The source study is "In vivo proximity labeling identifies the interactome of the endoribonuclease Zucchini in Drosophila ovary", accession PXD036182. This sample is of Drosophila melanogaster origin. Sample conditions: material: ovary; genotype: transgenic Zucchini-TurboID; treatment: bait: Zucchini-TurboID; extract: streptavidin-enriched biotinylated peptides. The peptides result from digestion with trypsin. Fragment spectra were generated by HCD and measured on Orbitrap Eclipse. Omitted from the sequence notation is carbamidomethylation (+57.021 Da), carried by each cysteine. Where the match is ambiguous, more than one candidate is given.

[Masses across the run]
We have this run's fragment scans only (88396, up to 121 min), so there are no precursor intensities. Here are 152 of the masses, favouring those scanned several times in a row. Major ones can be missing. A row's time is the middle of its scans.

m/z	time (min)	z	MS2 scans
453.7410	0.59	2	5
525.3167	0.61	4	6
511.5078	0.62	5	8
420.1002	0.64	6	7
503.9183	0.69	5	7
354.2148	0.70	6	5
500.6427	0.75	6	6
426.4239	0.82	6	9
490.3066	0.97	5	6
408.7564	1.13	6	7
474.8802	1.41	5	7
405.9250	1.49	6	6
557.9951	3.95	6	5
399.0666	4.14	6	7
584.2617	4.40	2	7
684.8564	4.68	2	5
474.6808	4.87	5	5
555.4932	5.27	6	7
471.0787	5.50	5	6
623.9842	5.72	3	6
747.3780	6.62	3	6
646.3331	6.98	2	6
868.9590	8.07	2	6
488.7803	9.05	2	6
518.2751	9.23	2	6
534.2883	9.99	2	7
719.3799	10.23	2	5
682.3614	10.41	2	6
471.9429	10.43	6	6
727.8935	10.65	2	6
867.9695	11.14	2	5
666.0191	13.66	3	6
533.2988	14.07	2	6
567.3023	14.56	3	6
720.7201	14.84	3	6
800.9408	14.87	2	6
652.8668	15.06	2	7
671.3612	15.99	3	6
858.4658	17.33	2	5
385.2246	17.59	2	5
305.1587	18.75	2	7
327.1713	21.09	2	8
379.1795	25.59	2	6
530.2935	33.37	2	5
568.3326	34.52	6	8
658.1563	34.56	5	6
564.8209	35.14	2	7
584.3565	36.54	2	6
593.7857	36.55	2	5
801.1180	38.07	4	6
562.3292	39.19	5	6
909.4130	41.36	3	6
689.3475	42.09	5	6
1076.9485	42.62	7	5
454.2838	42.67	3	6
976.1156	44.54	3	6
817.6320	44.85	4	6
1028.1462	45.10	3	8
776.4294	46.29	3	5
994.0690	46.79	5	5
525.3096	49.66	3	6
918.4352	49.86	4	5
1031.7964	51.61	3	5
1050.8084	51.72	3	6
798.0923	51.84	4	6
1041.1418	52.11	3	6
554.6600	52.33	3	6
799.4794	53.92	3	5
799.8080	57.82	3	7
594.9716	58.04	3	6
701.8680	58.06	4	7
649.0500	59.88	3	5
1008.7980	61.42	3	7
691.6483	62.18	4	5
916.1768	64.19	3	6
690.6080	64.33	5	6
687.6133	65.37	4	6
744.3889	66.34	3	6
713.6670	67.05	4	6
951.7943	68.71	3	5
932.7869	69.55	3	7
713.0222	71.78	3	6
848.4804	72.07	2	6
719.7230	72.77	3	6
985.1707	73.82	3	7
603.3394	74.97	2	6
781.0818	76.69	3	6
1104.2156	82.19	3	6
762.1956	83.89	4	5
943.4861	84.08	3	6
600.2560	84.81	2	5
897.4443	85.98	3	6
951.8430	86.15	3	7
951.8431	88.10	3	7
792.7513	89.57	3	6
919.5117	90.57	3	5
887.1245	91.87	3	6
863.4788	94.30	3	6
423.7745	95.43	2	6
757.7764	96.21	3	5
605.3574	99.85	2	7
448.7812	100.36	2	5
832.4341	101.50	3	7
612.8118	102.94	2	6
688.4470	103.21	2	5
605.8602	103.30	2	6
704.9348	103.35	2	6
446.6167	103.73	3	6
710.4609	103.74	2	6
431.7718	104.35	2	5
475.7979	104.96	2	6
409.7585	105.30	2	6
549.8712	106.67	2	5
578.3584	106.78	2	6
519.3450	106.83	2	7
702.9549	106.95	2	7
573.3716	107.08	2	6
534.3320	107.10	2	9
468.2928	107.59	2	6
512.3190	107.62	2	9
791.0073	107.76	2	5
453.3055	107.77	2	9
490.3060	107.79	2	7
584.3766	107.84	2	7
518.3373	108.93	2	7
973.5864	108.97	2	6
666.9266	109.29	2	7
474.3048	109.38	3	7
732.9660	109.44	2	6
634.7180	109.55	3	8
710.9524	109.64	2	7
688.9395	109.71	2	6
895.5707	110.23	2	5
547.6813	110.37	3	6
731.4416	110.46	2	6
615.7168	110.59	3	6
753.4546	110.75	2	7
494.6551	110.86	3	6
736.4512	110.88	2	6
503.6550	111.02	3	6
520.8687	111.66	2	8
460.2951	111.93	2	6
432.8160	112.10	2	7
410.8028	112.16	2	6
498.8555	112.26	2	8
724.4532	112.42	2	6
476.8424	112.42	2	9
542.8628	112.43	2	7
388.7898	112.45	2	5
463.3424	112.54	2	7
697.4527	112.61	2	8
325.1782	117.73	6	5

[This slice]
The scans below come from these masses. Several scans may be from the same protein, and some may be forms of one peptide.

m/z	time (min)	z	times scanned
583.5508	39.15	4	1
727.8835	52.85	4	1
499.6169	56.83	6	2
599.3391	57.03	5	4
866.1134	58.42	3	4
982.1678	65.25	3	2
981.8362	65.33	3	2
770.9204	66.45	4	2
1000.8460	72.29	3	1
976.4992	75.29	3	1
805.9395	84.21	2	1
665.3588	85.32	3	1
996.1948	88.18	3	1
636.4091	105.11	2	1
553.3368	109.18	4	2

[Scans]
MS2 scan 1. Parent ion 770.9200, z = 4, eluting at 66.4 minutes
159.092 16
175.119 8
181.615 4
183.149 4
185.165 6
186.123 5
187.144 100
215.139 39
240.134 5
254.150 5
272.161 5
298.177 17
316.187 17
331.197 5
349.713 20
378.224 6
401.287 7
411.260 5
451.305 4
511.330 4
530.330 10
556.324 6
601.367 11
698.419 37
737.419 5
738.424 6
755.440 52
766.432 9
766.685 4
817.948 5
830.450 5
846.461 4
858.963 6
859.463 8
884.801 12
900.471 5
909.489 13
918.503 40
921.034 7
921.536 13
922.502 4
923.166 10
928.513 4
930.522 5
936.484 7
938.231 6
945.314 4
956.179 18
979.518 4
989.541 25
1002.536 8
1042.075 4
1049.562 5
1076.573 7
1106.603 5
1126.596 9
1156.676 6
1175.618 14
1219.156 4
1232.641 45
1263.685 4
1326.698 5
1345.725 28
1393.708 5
Peak identities:
187.144 a2
755.440 y7
1232.641 y11
918.503 y8
215.139 b2
698.419 y6
1345.725 y12
989.541 y9
349.713 y6^2
956.179 y27^3
316.187 b3
298.177 b3-18
159.092 imm(W)
1175.618 y10
909.489 y16^2
884.801 y25^3
601.367 y5
530.330 y4
1126.596 y20^2
1002.536 y18^2
859.463 b17-18^2
175.119 y1
401.287 y3
858.963 y15^2
378.224 y7^2
272.161 int TLG
1326.698 y25^2
737.419 y13^2
930.522 b10
411.260 b4-18
830.450 y14^2
186.123 int GK
254.150 int TLG-18
922.502 y26^3
1263.685 b13
1219.156 y22^2
First choice: TITLGSAGKTFSVTGWKIGWAYGPAELIR
Confidence: confident
Protein: FI04487p (Kyat, Q8SXC2)

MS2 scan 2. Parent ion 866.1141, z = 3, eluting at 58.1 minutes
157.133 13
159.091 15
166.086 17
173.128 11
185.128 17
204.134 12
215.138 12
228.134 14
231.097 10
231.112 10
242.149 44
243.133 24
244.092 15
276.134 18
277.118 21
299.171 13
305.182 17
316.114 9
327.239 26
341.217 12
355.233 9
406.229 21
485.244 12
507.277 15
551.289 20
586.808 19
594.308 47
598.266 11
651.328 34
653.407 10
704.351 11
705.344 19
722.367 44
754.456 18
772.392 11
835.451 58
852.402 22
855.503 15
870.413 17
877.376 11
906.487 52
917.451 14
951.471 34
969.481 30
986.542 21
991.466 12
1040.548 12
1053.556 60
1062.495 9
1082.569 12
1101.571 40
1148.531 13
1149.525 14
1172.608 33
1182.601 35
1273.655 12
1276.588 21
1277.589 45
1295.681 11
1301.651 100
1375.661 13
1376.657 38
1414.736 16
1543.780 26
Peak identities:
1301.651 b12
1053.556 y10
835.451 y8
906.487 y9
594.308 y6
722.367 y7
242.149 int IQ
1101.571 b10
1182.601 y11
651.328 b12^2
1172.608 b11
1543.780 b14
243.133 int EL
277.118 int EF
406.229 y4
986.542 b9
551.289 b10^2
586.808 b11^2
705.344 y7-17
754.456 b7
185.128 b2
305.182 y3
1414.736 b13
855.503 b8
507.277 y5
228.134 int LN
299.171 b3
157.133 a2
215.138 int EL-28
204.134 y2
1273.655 a12
1295.681 y12
772.392 b14^2
704.351 y7-18
653.407 b6
316.114 int DAE
First choice: ALNVRVTTMDAELEFAIQSTTTGK
Confidence: confident
Protein: Moesin/ezrin/radixin homolog 1 (Moe, P46150)

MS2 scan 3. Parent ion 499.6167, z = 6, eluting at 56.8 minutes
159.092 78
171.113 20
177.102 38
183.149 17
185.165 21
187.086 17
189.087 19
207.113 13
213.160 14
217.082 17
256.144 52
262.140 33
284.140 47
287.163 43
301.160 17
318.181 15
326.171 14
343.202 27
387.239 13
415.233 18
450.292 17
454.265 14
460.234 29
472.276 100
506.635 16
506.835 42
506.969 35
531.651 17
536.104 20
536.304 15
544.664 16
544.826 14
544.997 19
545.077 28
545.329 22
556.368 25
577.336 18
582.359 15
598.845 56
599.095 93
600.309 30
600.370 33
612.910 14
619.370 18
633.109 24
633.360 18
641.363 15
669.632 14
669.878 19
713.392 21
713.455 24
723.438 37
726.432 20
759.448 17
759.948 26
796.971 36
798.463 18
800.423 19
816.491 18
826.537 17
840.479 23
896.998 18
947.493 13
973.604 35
Peak identities:
472.276 y4
159.092 imm(W)
723.438 y12^2
796.971 y13^2
973.604 y8
262.140 y2
600.370 y5
713.455 y6
171.113 b2
415.233 b4
826.537 y7
531.651 y13^3
318.181 b3
582.359 y5-18
326.171 int PID
454.265 y4-18
387.239 a4
First choice: IGFPWSEIRNISFSEKKFIIKPIDK
Confidence: confident
Protein: Moesin/ezrin/radixin homolog 1 (Moe, P46150)

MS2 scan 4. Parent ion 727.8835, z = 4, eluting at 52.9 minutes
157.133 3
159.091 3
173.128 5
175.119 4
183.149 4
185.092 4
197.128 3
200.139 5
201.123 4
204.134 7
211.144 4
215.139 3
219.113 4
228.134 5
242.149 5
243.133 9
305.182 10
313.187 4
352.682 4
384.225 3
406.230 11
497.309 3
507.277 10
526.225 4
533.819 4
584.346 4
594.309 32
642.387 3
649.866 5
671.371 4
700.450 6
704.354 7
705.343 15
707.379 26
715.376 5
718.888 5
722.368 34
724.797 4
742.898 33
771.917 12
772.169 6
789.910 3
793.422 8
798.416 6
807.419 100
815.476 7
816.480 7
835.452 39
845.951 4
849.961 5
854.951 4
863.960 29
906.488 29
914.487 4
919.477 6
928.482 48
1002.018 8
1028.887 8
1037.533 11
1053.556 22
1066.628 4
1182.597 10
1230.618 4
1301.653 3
Against scan 2, the neutral mass is about 312.18 Da heavier. Recurring here: scan 2's y4, y5, y6, y7, y8, y9, y10 and y11. Shifted by that mass, divided by the ion's charge: scan 2's b2 to 497.309 (b5 here), b7 to 1066.628 (b10 here), b10^2 to 707.379 (b13^2 here), b11^2 to 742.898 (b14^2 here), b12^2 to 807.419 (b15^2 here).
Peak identities:
807.419 b15^2
928.482 b17^2
835.452 y8
722.368 y7
742.898 b14^2
594.309 y6
863.960 b16^2
906.488 y9
707.379 b13^2
1053.556 y10
705.343 y7-17
1037.533 b19^2
406.230 y4
305.182 y3
1182.597 y11
507.277 y5
243.133 int EL
1002.018 b18^2
204.134 y2
704.354 y7-18
919.477 b17-18^2
798.416 b15-18^2
200.139 int KA
649.866 b12^2
173.128 int VT-28
242.149 int IQ
228.134 int LN
219.113 int FA
854.951 b16-18^2
201.123 int VT
584.346 b11^2
533.819 b10^2
352.682 y7-18^2
1066.628 b10
313.187 b3
185.092 b2
215.139 int EL-28
384.225 b4
497.309 b5
First choice: SPKALNVRVTTMDAELEFAIQSTTTGK
Confidence: confident
Protein: Moesin/ezrin/radixin homolog 1 (Moe, P46150)

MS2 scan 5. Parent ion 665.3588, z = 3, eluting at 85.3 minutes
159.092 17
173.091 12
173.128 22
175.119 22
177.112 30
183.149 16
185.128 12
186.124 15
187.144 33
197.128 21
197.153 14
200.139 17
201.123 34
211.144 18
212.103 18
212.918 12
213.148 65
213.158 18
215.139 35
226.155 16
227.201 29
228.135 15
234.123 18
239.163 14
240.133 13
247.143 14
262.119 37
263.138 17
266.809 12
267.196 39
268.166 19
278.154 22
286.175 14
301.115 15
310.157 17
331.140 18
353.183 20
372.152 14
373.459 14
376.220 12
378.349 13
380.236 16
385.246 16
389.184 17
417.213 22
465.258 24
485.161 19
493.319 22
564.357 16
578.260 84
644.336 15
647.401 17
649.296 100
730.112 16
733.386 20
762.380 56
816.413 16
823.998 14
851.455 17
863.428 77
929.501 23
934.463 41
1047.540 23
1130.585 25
Peak identities:
649.296 y6
578.260 y5
863.428 y8
762.380 y7
934.463 y9
262.119 b2
1130.585 y11-18
1047.540 y10
929.501 b9-18
278.154 y2
733.386 b7
268.166 int AIT-18
331.140 b3-18
234.123 a2
389.184 y3-17
385.246 int ISLA
301.115 int GDQ
644.336 b6-18
372.152 int AGDQ
286.175 int AIT
First choice: FNSISLAITLATLAGDQMK
Confidence: confident
Protein: O-phosphoseryl-tRNA(Sec) selenium transferase (SecS, Q9VNE3)

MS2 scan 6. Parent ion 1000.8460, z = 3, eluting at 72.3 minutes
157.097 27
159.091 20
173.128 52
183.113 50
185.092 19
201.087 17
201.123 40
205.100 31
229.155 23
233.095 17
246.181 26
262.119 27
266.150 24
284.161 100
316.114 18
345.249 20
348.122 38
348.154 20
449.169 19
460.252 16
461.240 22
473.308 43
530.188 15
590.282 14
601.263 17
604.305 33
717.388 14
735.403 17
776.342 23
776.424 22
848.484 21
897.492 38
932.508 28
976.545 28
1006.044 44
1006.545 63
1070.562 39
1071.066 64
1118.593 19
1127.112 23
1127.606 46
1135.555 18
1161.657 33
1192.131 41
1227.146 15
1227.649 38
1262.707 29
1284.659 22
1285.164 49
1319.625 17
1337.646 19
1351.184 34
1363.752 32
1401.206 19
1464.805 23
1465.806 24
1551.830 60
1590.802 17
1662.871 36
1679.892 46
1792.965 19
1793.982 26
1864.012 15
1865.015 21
Peak identities:
284.161 b3-18
1071.066 y19^2 13C
1006.545 y18^2 13C
1551.830 y14
173.128 y3^2
183.113 b2-18
1285.164 y23^2 13C
1679.892 y15
1127.606 y20^2 13C
1006.044 y18^2
473.308 y4
201.123 b2
1070.562 y19^2
348.122 int TMD
1227.649 y22^2 13C
1662.871 y15-17
1161.657 y10
1363.752 y12
205.100 int TM-28
1262.707 y11
932.508 y17^2
976.545 y8
246.181 y2
1793.982 y16 13C
1465.806 y13 13C
1127.112 y20^2
1464.805 y13
229.155 y2-17
1284.659 y23^2
776.424 y14^2
461.240 int LEFA
1865.015 y17 13C
848.484 y7
345.249 y3
348.154 int EFA
449.169 int TTMD
1118.593 y20-17^2
1792.965 y16
316.114 int DAE
1319.625 b24-18^2
233.095 int TM
735.403 y6
601.263 b6-18
201.087 int AE
460.252 int FAIQ
1227.146 y22^2
1864.012 y17
717.388 y6-18
First choice: VTTMDAELEFAIQSTTTGKQLFDQVVK
Confidence: confident
Protein: Moesin/ezrin/radixin homolog 1 (Moe, P46150)

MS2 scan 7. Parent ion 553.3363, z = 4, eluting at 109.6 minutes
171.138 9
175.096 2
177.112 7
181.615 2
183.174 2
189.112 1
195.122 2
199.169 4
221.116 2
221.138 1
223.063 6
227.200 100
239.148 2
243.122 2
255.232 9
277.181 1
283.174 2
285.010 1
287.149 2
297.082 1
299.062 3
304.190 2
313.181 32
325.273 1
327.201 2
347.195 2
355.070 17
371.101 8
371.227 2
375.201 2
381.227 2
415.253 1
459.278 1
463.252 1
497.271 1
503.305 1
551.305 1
Peak identities: nothing assigned
First choice: none found

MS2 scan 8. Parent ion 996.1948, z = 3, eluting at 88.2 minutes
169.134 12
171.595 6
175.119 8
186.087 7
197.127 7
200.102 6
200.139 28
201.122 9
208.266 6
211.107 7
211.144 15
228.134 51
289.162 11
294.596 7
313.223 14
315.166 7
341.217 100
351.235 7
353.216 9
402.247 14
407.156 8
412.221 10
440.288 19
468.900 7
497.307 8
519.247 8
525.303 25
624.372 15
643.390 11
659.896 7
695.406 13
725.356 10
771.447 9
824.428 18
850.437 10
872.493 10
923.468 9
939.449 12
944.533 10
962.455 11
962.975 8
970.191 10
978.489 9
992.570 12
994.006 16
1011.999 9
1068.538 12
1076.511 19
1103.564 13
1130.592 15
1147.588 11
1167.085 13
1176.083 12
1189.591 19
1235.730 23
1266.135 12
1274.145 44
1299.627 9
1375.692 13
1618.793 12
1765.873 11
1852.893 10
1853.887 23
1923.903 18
Peak identities:
341.217 b3
228.134 b2
1274.145 y25^2
200.139 a2
525.303 int PVGSAI
1076.511 y10
440.288 b4
1189.591 y11
824.428 y8
1923.903 y18
313.223 a3
1167.085 y23-18^2
1375.692 y13
1068.538 y20^2
939.449 y9
1176.083 y23^2
169.134 int VP-28
1618.793 y15
1765.873 y16
1147.588 y22^2
962.455 y18^2
412.221 int PVGSA
725.356 y7
1852.893 y17
1011.999 y19^2
353.216 int VPVG
175.119 y1
197.127 int VP
211.107 b2-17
315.166 int VGSA
First choice: NLLVPVGSAIVASFNESVLHDVASTYAGR
Confidence: confident
Protein: O-phosphoseryl-tRNA(Sec) selenium transferase (SecS, Q9VNE3)

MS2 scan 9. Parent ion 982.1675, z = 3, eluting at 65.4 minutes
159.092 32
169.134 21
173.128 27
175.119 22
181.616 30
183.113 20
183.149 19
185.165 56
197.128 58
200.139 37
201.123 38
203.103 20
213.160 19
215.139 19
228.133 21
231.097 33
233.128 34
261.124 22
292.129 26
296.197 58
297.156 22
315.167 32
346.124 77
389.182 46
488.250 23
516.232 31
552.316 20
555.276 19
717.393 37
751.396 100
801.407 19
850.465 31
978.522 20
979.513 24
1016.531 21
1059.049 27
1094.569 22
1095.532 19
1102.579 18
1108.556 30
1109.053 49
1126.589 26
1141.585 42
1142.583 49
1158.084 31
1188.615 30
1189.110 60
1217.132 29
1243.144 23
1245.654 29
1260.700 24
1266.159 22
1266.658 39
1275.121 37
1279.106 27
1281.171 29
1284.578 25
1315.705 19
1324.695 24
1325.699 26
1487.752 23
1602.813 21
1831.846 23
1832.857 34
Peak identities:
346.124 b3
1109.053 y21^2 13C
231.097 b2
516.232 b5
1158.084 y22^2
1108.556 y21^2
1325.699 y13 13C
1324.695 y13
1260.700 y13-64
1243.144 y24^2
1487.752 y14
203.103 a2
801.407 y15^2
First choice: TEDIGIVTAEEALNYGFSGVM(+15.99)LRGSGIK with an M+1 precursor
Confidence: probable
Protein: Complex I-49kD (ND-49, Q9V4E0)

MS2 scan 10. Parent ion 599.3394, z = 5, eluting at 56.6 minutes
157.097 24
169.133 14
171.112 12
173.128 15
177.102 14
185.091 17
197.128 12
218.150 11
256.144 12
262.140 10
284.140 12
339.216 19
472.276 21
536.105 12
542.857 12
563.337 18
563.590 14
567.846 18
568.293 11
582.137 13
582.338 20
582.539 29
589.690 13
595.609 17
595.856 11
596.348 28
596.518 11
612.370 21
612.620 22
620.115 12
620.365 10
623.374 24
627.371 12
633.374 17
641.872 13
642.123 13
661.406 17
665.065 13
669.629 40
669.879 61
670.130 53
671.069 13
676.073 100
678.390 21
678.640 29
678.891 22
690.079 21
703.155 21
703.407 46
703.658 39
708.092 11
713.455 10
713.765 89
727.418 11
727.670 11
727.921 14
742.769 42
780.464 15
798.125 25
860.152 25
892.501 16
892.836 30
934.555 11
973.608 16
Same neutral mass as scan 3, in a different charge state and at about the same time. Recurring here: that scan's b2, y2, y4, y6 and y8.
Peak identities:
892.836 y22^3 13C
860.152 y21^3
798.125 y20^3
472.276 y4
973.608 y8
892.501 y22^3
171.112 b2
713.455 y6
262.140 y2
First choice: IGFPWSEIRNISFSEKKFIIKPIDK
Confidence: probable
Protein: Moesin/ezrin/radixin homolog 1 (Moe, P46150)

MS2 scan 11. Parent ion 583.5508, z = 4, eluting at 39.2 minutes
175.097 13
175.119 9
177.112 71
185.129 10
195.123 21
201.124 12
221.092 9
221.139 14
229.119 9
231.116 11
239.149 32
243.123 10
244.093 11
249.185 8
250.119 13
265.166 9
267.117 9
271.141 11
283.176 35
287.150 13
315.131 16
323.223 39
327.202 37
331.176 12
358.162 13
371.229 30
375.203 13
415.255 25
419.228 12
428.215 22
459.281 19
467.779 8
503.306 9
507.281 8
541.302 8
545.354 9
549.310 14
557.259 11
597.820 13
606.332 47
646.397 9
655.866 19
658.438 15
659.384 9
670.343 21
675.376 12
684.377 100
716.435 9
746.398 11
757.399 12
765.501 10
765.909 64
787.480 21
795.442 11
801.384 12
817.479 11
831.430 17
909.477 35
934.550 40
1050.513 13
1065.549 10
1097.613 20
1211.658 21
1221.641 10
Peak identities:
684.377 y11^2
765.909 y12^2
606.332 y9^2
934.550 y7
428.215 b4
787.480 y6
670.343 b6
1211.658 y9
1097.613 y8
655.866 y10^2
831.430 y13^2
315.131 int AQD
658.438 y5
549.310 y8^2
597.820 y9-17^2
358.162 int DLE
201.124 int DL-28
675.376 y11-18^2
757.399 y12-17^2
801.384 b7
244.093 int QD
271.141 int GVN
185.129 b2
229.119 int DL
545.354 y4
221.092 int YG
467.779 y7^2
541.302 b5
First choice: IAQDLEMYGVNYFEIRNKK
Confidence: confident
Protein: Moesin/ezrin/radixin homolog 1 (Moe, P46150)

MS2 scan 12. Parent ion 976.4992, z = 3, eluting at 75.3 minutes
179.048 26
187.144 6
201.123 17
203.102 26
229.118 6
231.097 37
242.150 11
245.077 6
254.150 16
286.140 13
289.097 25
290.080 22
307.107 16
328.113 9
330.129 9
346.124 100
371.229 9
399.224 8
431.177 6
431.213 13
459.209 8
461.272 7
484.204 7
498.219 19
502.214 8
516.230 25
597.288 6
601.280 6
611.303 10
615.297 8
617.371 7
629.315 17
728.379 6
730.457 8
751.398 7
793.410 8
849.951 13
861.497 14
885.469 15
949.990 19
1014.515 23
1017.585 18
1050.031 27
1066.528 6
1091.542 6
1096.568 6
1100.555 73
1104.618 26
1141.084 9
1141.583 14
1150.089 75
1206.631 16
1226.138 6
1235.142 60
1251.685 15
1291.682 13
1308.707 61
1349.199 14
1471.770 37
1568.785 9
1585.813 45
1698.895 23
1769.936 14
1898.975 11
Peak identities:
346.124 b3
1150.089 y22^2
1100.555 y21^2
1308.707 y13
1235.142 y24^2
1585.813 y15
231.097 b2
1471.770 y14
1050.031 y20^2
203.102 a2
1104.618 y11
516.230 b5
1698.895 y16
1014.515 y19^2
498.219 b5-18
949.990 y18^2
1017.585 y10
201.123 int VT
629.315 b6
1206.631 y23^2
885.469 y17^2
1251.685 y12
1769.936 y17
861.497 y8
1141.583 y22-17^2
1349.199 y26^2
286.140 int DIG
431.213 a4
1291.682 y25^2
849.951 y16^2
1898.975 y18
611.303 b6-18
328.113 b3-18
371.229 int GIVT
1568.785 y15-17
330.129 int AEE
1141.084 y22-18^2
459.209 b4
730.457 y7
793.410 y15^2
399.224 int DIGI
461.272 y5
617.371 y6
1091.542 y21-18^2
1226.138 y24-18^2
245.077 int ED
728.379 b7
229.118 int DI
431.177 int TAEE
First choice: TEDIGIVTAEEALNYGFSGVMLRGSGIK
Confidence: confident
Protein: Complex I-49kD (ND-49, Q9V4E0)

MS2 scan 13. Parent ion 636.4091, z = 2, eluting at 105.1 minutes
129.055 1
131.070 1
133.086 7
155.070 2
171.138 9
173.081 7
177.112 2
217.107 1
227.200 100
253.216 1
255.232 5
Peak identities: nothing assigned
First choice: unidentified

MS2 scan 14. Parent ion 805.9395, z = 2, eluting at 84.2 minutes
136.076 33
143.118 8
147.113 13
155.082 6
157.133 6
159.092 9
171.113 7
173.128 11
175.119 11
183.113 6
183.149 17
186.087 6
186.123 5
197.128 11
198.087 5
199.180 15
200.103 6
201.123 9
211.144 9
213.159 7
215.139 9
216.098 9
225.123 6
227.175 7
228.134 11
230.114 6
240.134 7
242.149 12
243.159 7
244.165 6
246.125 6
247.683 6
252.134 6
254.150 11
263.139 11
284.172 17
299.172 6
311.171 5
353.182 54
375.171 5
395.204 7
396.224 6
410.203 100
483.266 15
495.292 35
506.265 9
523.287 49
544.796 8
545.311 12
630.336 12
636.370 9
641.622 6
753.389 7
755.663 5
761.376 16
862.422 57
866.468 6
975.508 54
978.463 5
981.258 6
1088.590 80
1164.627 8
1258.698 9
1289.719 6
Peak identities:
410.203 b4
1088.590 y9
862.422 y7
975.508 y8
353.182 b3
523.287 b5
495.292 a5
284.172 y2
761.376 y6
483.266 y4
199.180 int IL-28
147.113 y1
630.336 y5
242.149 int LQ
197.128 a2
636.370 b6
215.139 int IT
506.265 b5-17
1258.698 y11
143.118 int GI-28
544.796 y9^2
227.175 int IL
395.204 y3-17
171.113 int GI
299.172 int LQG
186.087 int QG
200.103 int AQ
225.123 b2
First choice: (-17.03)-QLQGILITMFAQHK
Confidence: confident
Protein: LD06095p (IPP, Q7K161)

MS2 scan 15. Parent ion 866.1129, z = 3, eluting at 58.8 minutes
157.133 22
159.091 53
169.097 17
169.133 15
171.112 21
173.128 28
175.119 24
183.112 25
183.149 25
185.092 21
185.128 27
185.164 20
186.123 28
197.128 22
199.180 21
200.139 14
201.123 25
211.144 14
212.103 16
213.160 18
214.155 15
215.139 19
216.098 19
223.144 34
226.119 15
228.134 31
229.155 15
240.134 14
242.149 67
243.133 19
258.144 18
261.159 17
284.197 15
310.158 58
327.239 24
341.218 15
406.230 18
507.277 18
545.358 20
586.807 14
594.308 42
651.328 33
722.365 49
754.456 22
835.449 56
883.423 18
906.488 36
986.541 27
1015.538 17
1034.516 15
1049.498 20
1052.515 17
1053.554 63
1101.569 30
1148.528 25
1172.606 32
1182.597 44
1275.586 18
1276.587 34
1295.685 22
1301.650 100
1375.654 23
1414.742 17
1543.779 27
Same precursor as scan 2. Recurring here: that scan's y5, y6, y7, y8, y9, y10, y11 and y12.
Peak identities:
1301.650 b12
242.149 int IQ
1053.554 y10
835.449 y8
722.365 y7
1182.597 y11
594.308 y6
906.488 y9
651.328 b12^2
1172.606 b11
228.134 int LN
1101.569 b10
173.128 int VT-28
186.123 y2-18
185.128 b2
1543.779 b14
986.541 b9
183.112 int VT-18
201.123 int VT
157.133 a2
1295.685 y12
754.456 b7
215.139 int EL-28
243.133 int EL
216.098 int QS
507.277 y5
406.230 y4
1414.742 b13
214.155 int IQ-28
586.807 b11^2
200.139 int LN-28
First choice: ALNVRVTTMDAELEFAIQSTTTGK
Confidence: confident
Protein: Moesin/ezrin/radixin homolog 1 (Moe, P46150)

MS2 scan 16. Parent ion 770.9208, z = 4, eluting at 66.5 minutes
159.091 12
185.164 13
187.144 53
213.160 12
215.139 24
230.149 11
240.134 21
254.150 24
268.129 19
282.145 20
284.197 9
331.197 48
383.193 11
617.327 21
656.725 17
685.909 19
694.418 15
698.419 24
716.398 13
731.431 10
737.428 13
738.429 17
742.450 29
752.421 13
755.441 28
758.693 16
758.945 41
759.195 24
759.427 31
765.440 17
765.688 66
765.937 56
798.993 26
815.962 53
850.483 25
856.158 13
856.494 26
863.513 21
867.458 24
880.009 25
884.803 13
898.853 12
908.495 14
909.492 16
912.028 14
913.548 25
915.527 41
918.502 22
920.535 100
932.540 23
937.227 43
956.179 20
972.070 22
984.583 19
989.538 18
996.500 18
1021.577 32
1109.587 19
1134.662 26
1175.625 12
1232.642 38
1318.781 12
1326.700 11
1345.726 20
The same precursor as scan 1 and at about the same time. Recurring here: scan 1's y9, y10, y11, y12, y16^2, y25^2, y25^3 and y27^3.
Peak identities:
187.144 a2
1232.642 y11
755.441 y7
215.139 b2
698.419 y6
918.502 y8
956.179 y27^3
1345.726 y12
989.538 y9
909.492 y16^2
884.803 y25^3
159.091 imm(W)
1175.625 y10
1326.700 y25^2
First choice: TITLGSAGKTFSVTGWKIGWAYGPAELIR
Confidence: probable
Protein: FI04487p (Kyat, Q8SXC2)

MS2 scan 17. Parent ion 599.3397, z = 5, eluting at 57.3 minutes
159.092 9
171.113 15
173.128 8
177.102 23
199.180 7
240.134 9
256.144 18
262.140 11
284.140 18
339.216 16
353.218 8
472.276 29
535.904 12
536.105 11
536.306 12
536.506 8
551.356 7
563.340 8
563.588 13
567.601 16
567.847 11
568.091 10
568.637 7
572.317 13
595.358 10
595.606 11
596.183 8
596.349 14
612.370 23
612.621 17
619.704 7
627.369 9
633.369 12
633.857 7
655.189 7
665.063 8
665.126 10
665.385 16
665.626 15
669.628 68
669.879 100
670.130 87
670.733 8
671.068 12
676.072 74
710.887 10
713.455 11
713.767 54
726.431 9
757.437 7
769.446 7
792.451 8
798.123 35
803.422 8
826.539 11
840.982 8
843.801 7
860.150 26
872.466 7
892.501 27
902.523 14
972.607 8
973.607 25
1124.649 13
The same precursor as scan 10. The peaks in common include scan 10's b2, y2, y4, y6, y8, y20^3, y21^3 and y22^3.
Peak identities:
798.123 y20^3
472.276 y4
892.501 y22^3
860.150 y21^3
973.607 y8
171.113 b2
535.904 y22^5
536.306 y22^5 13C2
262.140 y2
536.105 y22^5 13C
713.455 y6
826.539 y7
159.092 imm(W)
536.506 y22^5 13C3
551.356 y9^2
First choice: IGFPWSEIRNISFSEKKFIIKPIDK
Confidence: probable
Protein: Moesin/ezrin/radixin homolog 1 (Moe, P46150)

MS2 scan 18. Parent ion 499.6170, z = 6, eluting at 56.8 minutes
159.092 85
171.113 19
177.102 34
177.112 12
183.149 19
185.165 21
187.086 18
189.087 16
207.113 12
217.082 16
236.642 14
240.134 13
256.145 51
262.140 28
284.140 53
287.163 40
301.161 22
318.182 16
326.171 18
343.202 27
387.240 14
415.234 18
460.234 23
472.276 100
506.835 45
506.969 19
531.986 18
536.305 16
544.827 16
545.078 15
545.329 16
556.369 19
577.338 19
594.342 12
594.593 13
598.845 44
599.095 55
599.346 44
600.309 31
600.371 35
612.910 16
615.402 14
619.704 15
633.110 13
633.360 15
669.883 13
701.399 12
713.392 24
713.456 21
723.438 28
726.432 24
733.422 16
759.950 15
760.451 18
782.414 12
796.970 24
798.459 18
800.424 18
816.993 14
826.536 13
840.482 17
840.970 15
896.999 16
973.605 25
Same precursor as scan 3 and at about the same time. The peaks in common include that scan's y2, y4, y5, y6, y7, y8, y12^2 and y13^2.
Peak identities:
472.276 y4
159.092 imm(W)
600.371 y5
262.140 y2
723.438 y12^2
973.605 y8
796.970 y13^2
713.456 y6
171.113 b2
326.171 int PID
415.234 b4
840.482 y14^2
318.182 b3
236.642 y4^2
615.402 y10^2
387.240 a4
826.536 y7
First choice: IGFPWSEIRNISFSEKKFIIKPIDK
Confidence: confident
Protein: Moesin/ezrin/radixin homolog 1 (Moe, P46150)

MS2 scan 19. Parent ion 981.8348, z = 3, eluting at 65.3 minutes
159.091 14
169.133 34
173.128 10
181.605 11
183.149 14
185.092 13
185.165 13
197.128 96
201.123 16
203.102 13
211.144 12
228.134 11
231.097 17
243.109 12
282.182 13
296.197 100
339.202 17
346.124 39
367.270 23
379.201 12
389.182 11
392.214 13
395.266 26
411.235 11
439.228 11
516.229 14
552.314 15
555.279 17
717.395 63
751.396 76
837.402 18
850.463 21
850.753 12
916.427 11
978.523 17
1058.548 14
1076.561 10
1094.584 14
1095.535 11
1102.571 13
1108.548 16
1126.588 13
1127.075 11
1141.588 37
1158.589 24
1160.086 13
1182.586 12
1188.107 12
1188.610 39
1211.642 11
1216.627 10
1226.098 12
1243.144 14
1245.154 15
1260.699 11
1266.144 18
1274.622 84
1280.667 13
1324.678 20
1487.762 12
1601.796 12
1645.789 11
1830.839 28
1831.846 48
Relative to scan 12, this peptide measures about 16.01 Da heavier. Recurring here: scan 12's b2, b3 and b5. Moved by the same mass, divided by the ion's charge: scan 12's y14 to 1487.762, y15 to 1601.796, y21^2 to 1108.548, y24^2 to 1243.144.
Peak identities:
346.124 b3
231.097 b2
1108.548 y21^2
516.229 b5
1243.144 y24^2
203.102 a2
1487.762 y14
1601.796 y15
1260.699 y13-64
First choice: TEDIGIVTAEEALNYGFSGVM(+15.99)LRGSGIK
Confidence: probable
Protein: Complex I-49kD (ND-49, Q9V4E0)
Probable co-eluting peptide: VPVVPSACFVNTYTRSFIADPLQTMK (3+, m/z 981.17): b2 197.128, b3 296.197, y3 379.201, b4 395.266, y6 717.395

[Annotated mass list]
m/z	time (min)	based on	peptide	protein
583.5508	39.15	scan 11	IAQDLEMYGVNYFEIRNKK	Moe
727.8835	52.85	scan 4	SPKALNVRVTTMDAELEFAIQSTTTGK	Moe
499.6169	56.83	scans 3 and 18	IGFPWSEIRNISFSEKKFIIKPIDK	Moe
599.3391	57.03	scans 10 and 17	IGFPWSEIRNISFSEKKFIIKPIDK	Moe
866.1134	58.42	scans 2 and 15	ALNVRVTTMDAELEFAIQSTTTGK	Moe
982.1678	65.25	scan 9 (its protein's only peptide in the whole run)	TEDIGIVTAEEALNYGFSGVM(+15.99)LRGSGIK with an M+1 precursor	ND-49 (rests on one peptide)
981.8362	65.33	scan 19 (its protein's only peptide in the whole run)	TEDIGIVTAEEALNYGFSGVM(+15.99)LRGSGIK	ND-49 (rests on one peptide)
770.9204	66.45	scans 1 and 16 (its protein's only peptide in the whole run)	TITLGSAGKTFSVTGWKIGWAYGPAELIR	Kyat (rests on one peptide)
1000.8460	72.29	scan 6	VTTMDAELEFAIQSTTTGKQLFDQVVK	Moe
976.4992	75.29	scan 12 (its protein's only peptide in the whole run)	TEDIGIVTAEEALNYGFSGVMLRGSGIK	ND-49 (rests on one peptide)
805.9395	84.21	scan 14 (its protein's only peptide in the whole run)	(-17.03)-QLQGILITMFAQHK	IPP (rests on one peptide)
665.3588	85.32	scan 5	FNSISLAITLATLAGDQMK	SecS
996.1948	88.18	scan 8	NLLVPVGSAIVASFNESVLHDVASTYAGR	SecS
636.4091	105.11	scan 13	unknown	-
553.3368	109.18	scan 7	unknown	-

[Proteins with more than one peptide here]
- Scans 2, 3, 4, 6, 10, 11, 15, 17 and 18: 5 peptides of Moesin/ezrin/radixin homolog 1 (Moe, P46150). These scans cover residues 2-36, 195-213 and 239-263 of its 578 residues.
- Scans 5 and 8: 2 peptides of O-phosphoseryl-tRNA(Sec) selenium transferase (SecS, Q9VNE3). These scans cover residues 285-313 and 368-386 of its 478 residues.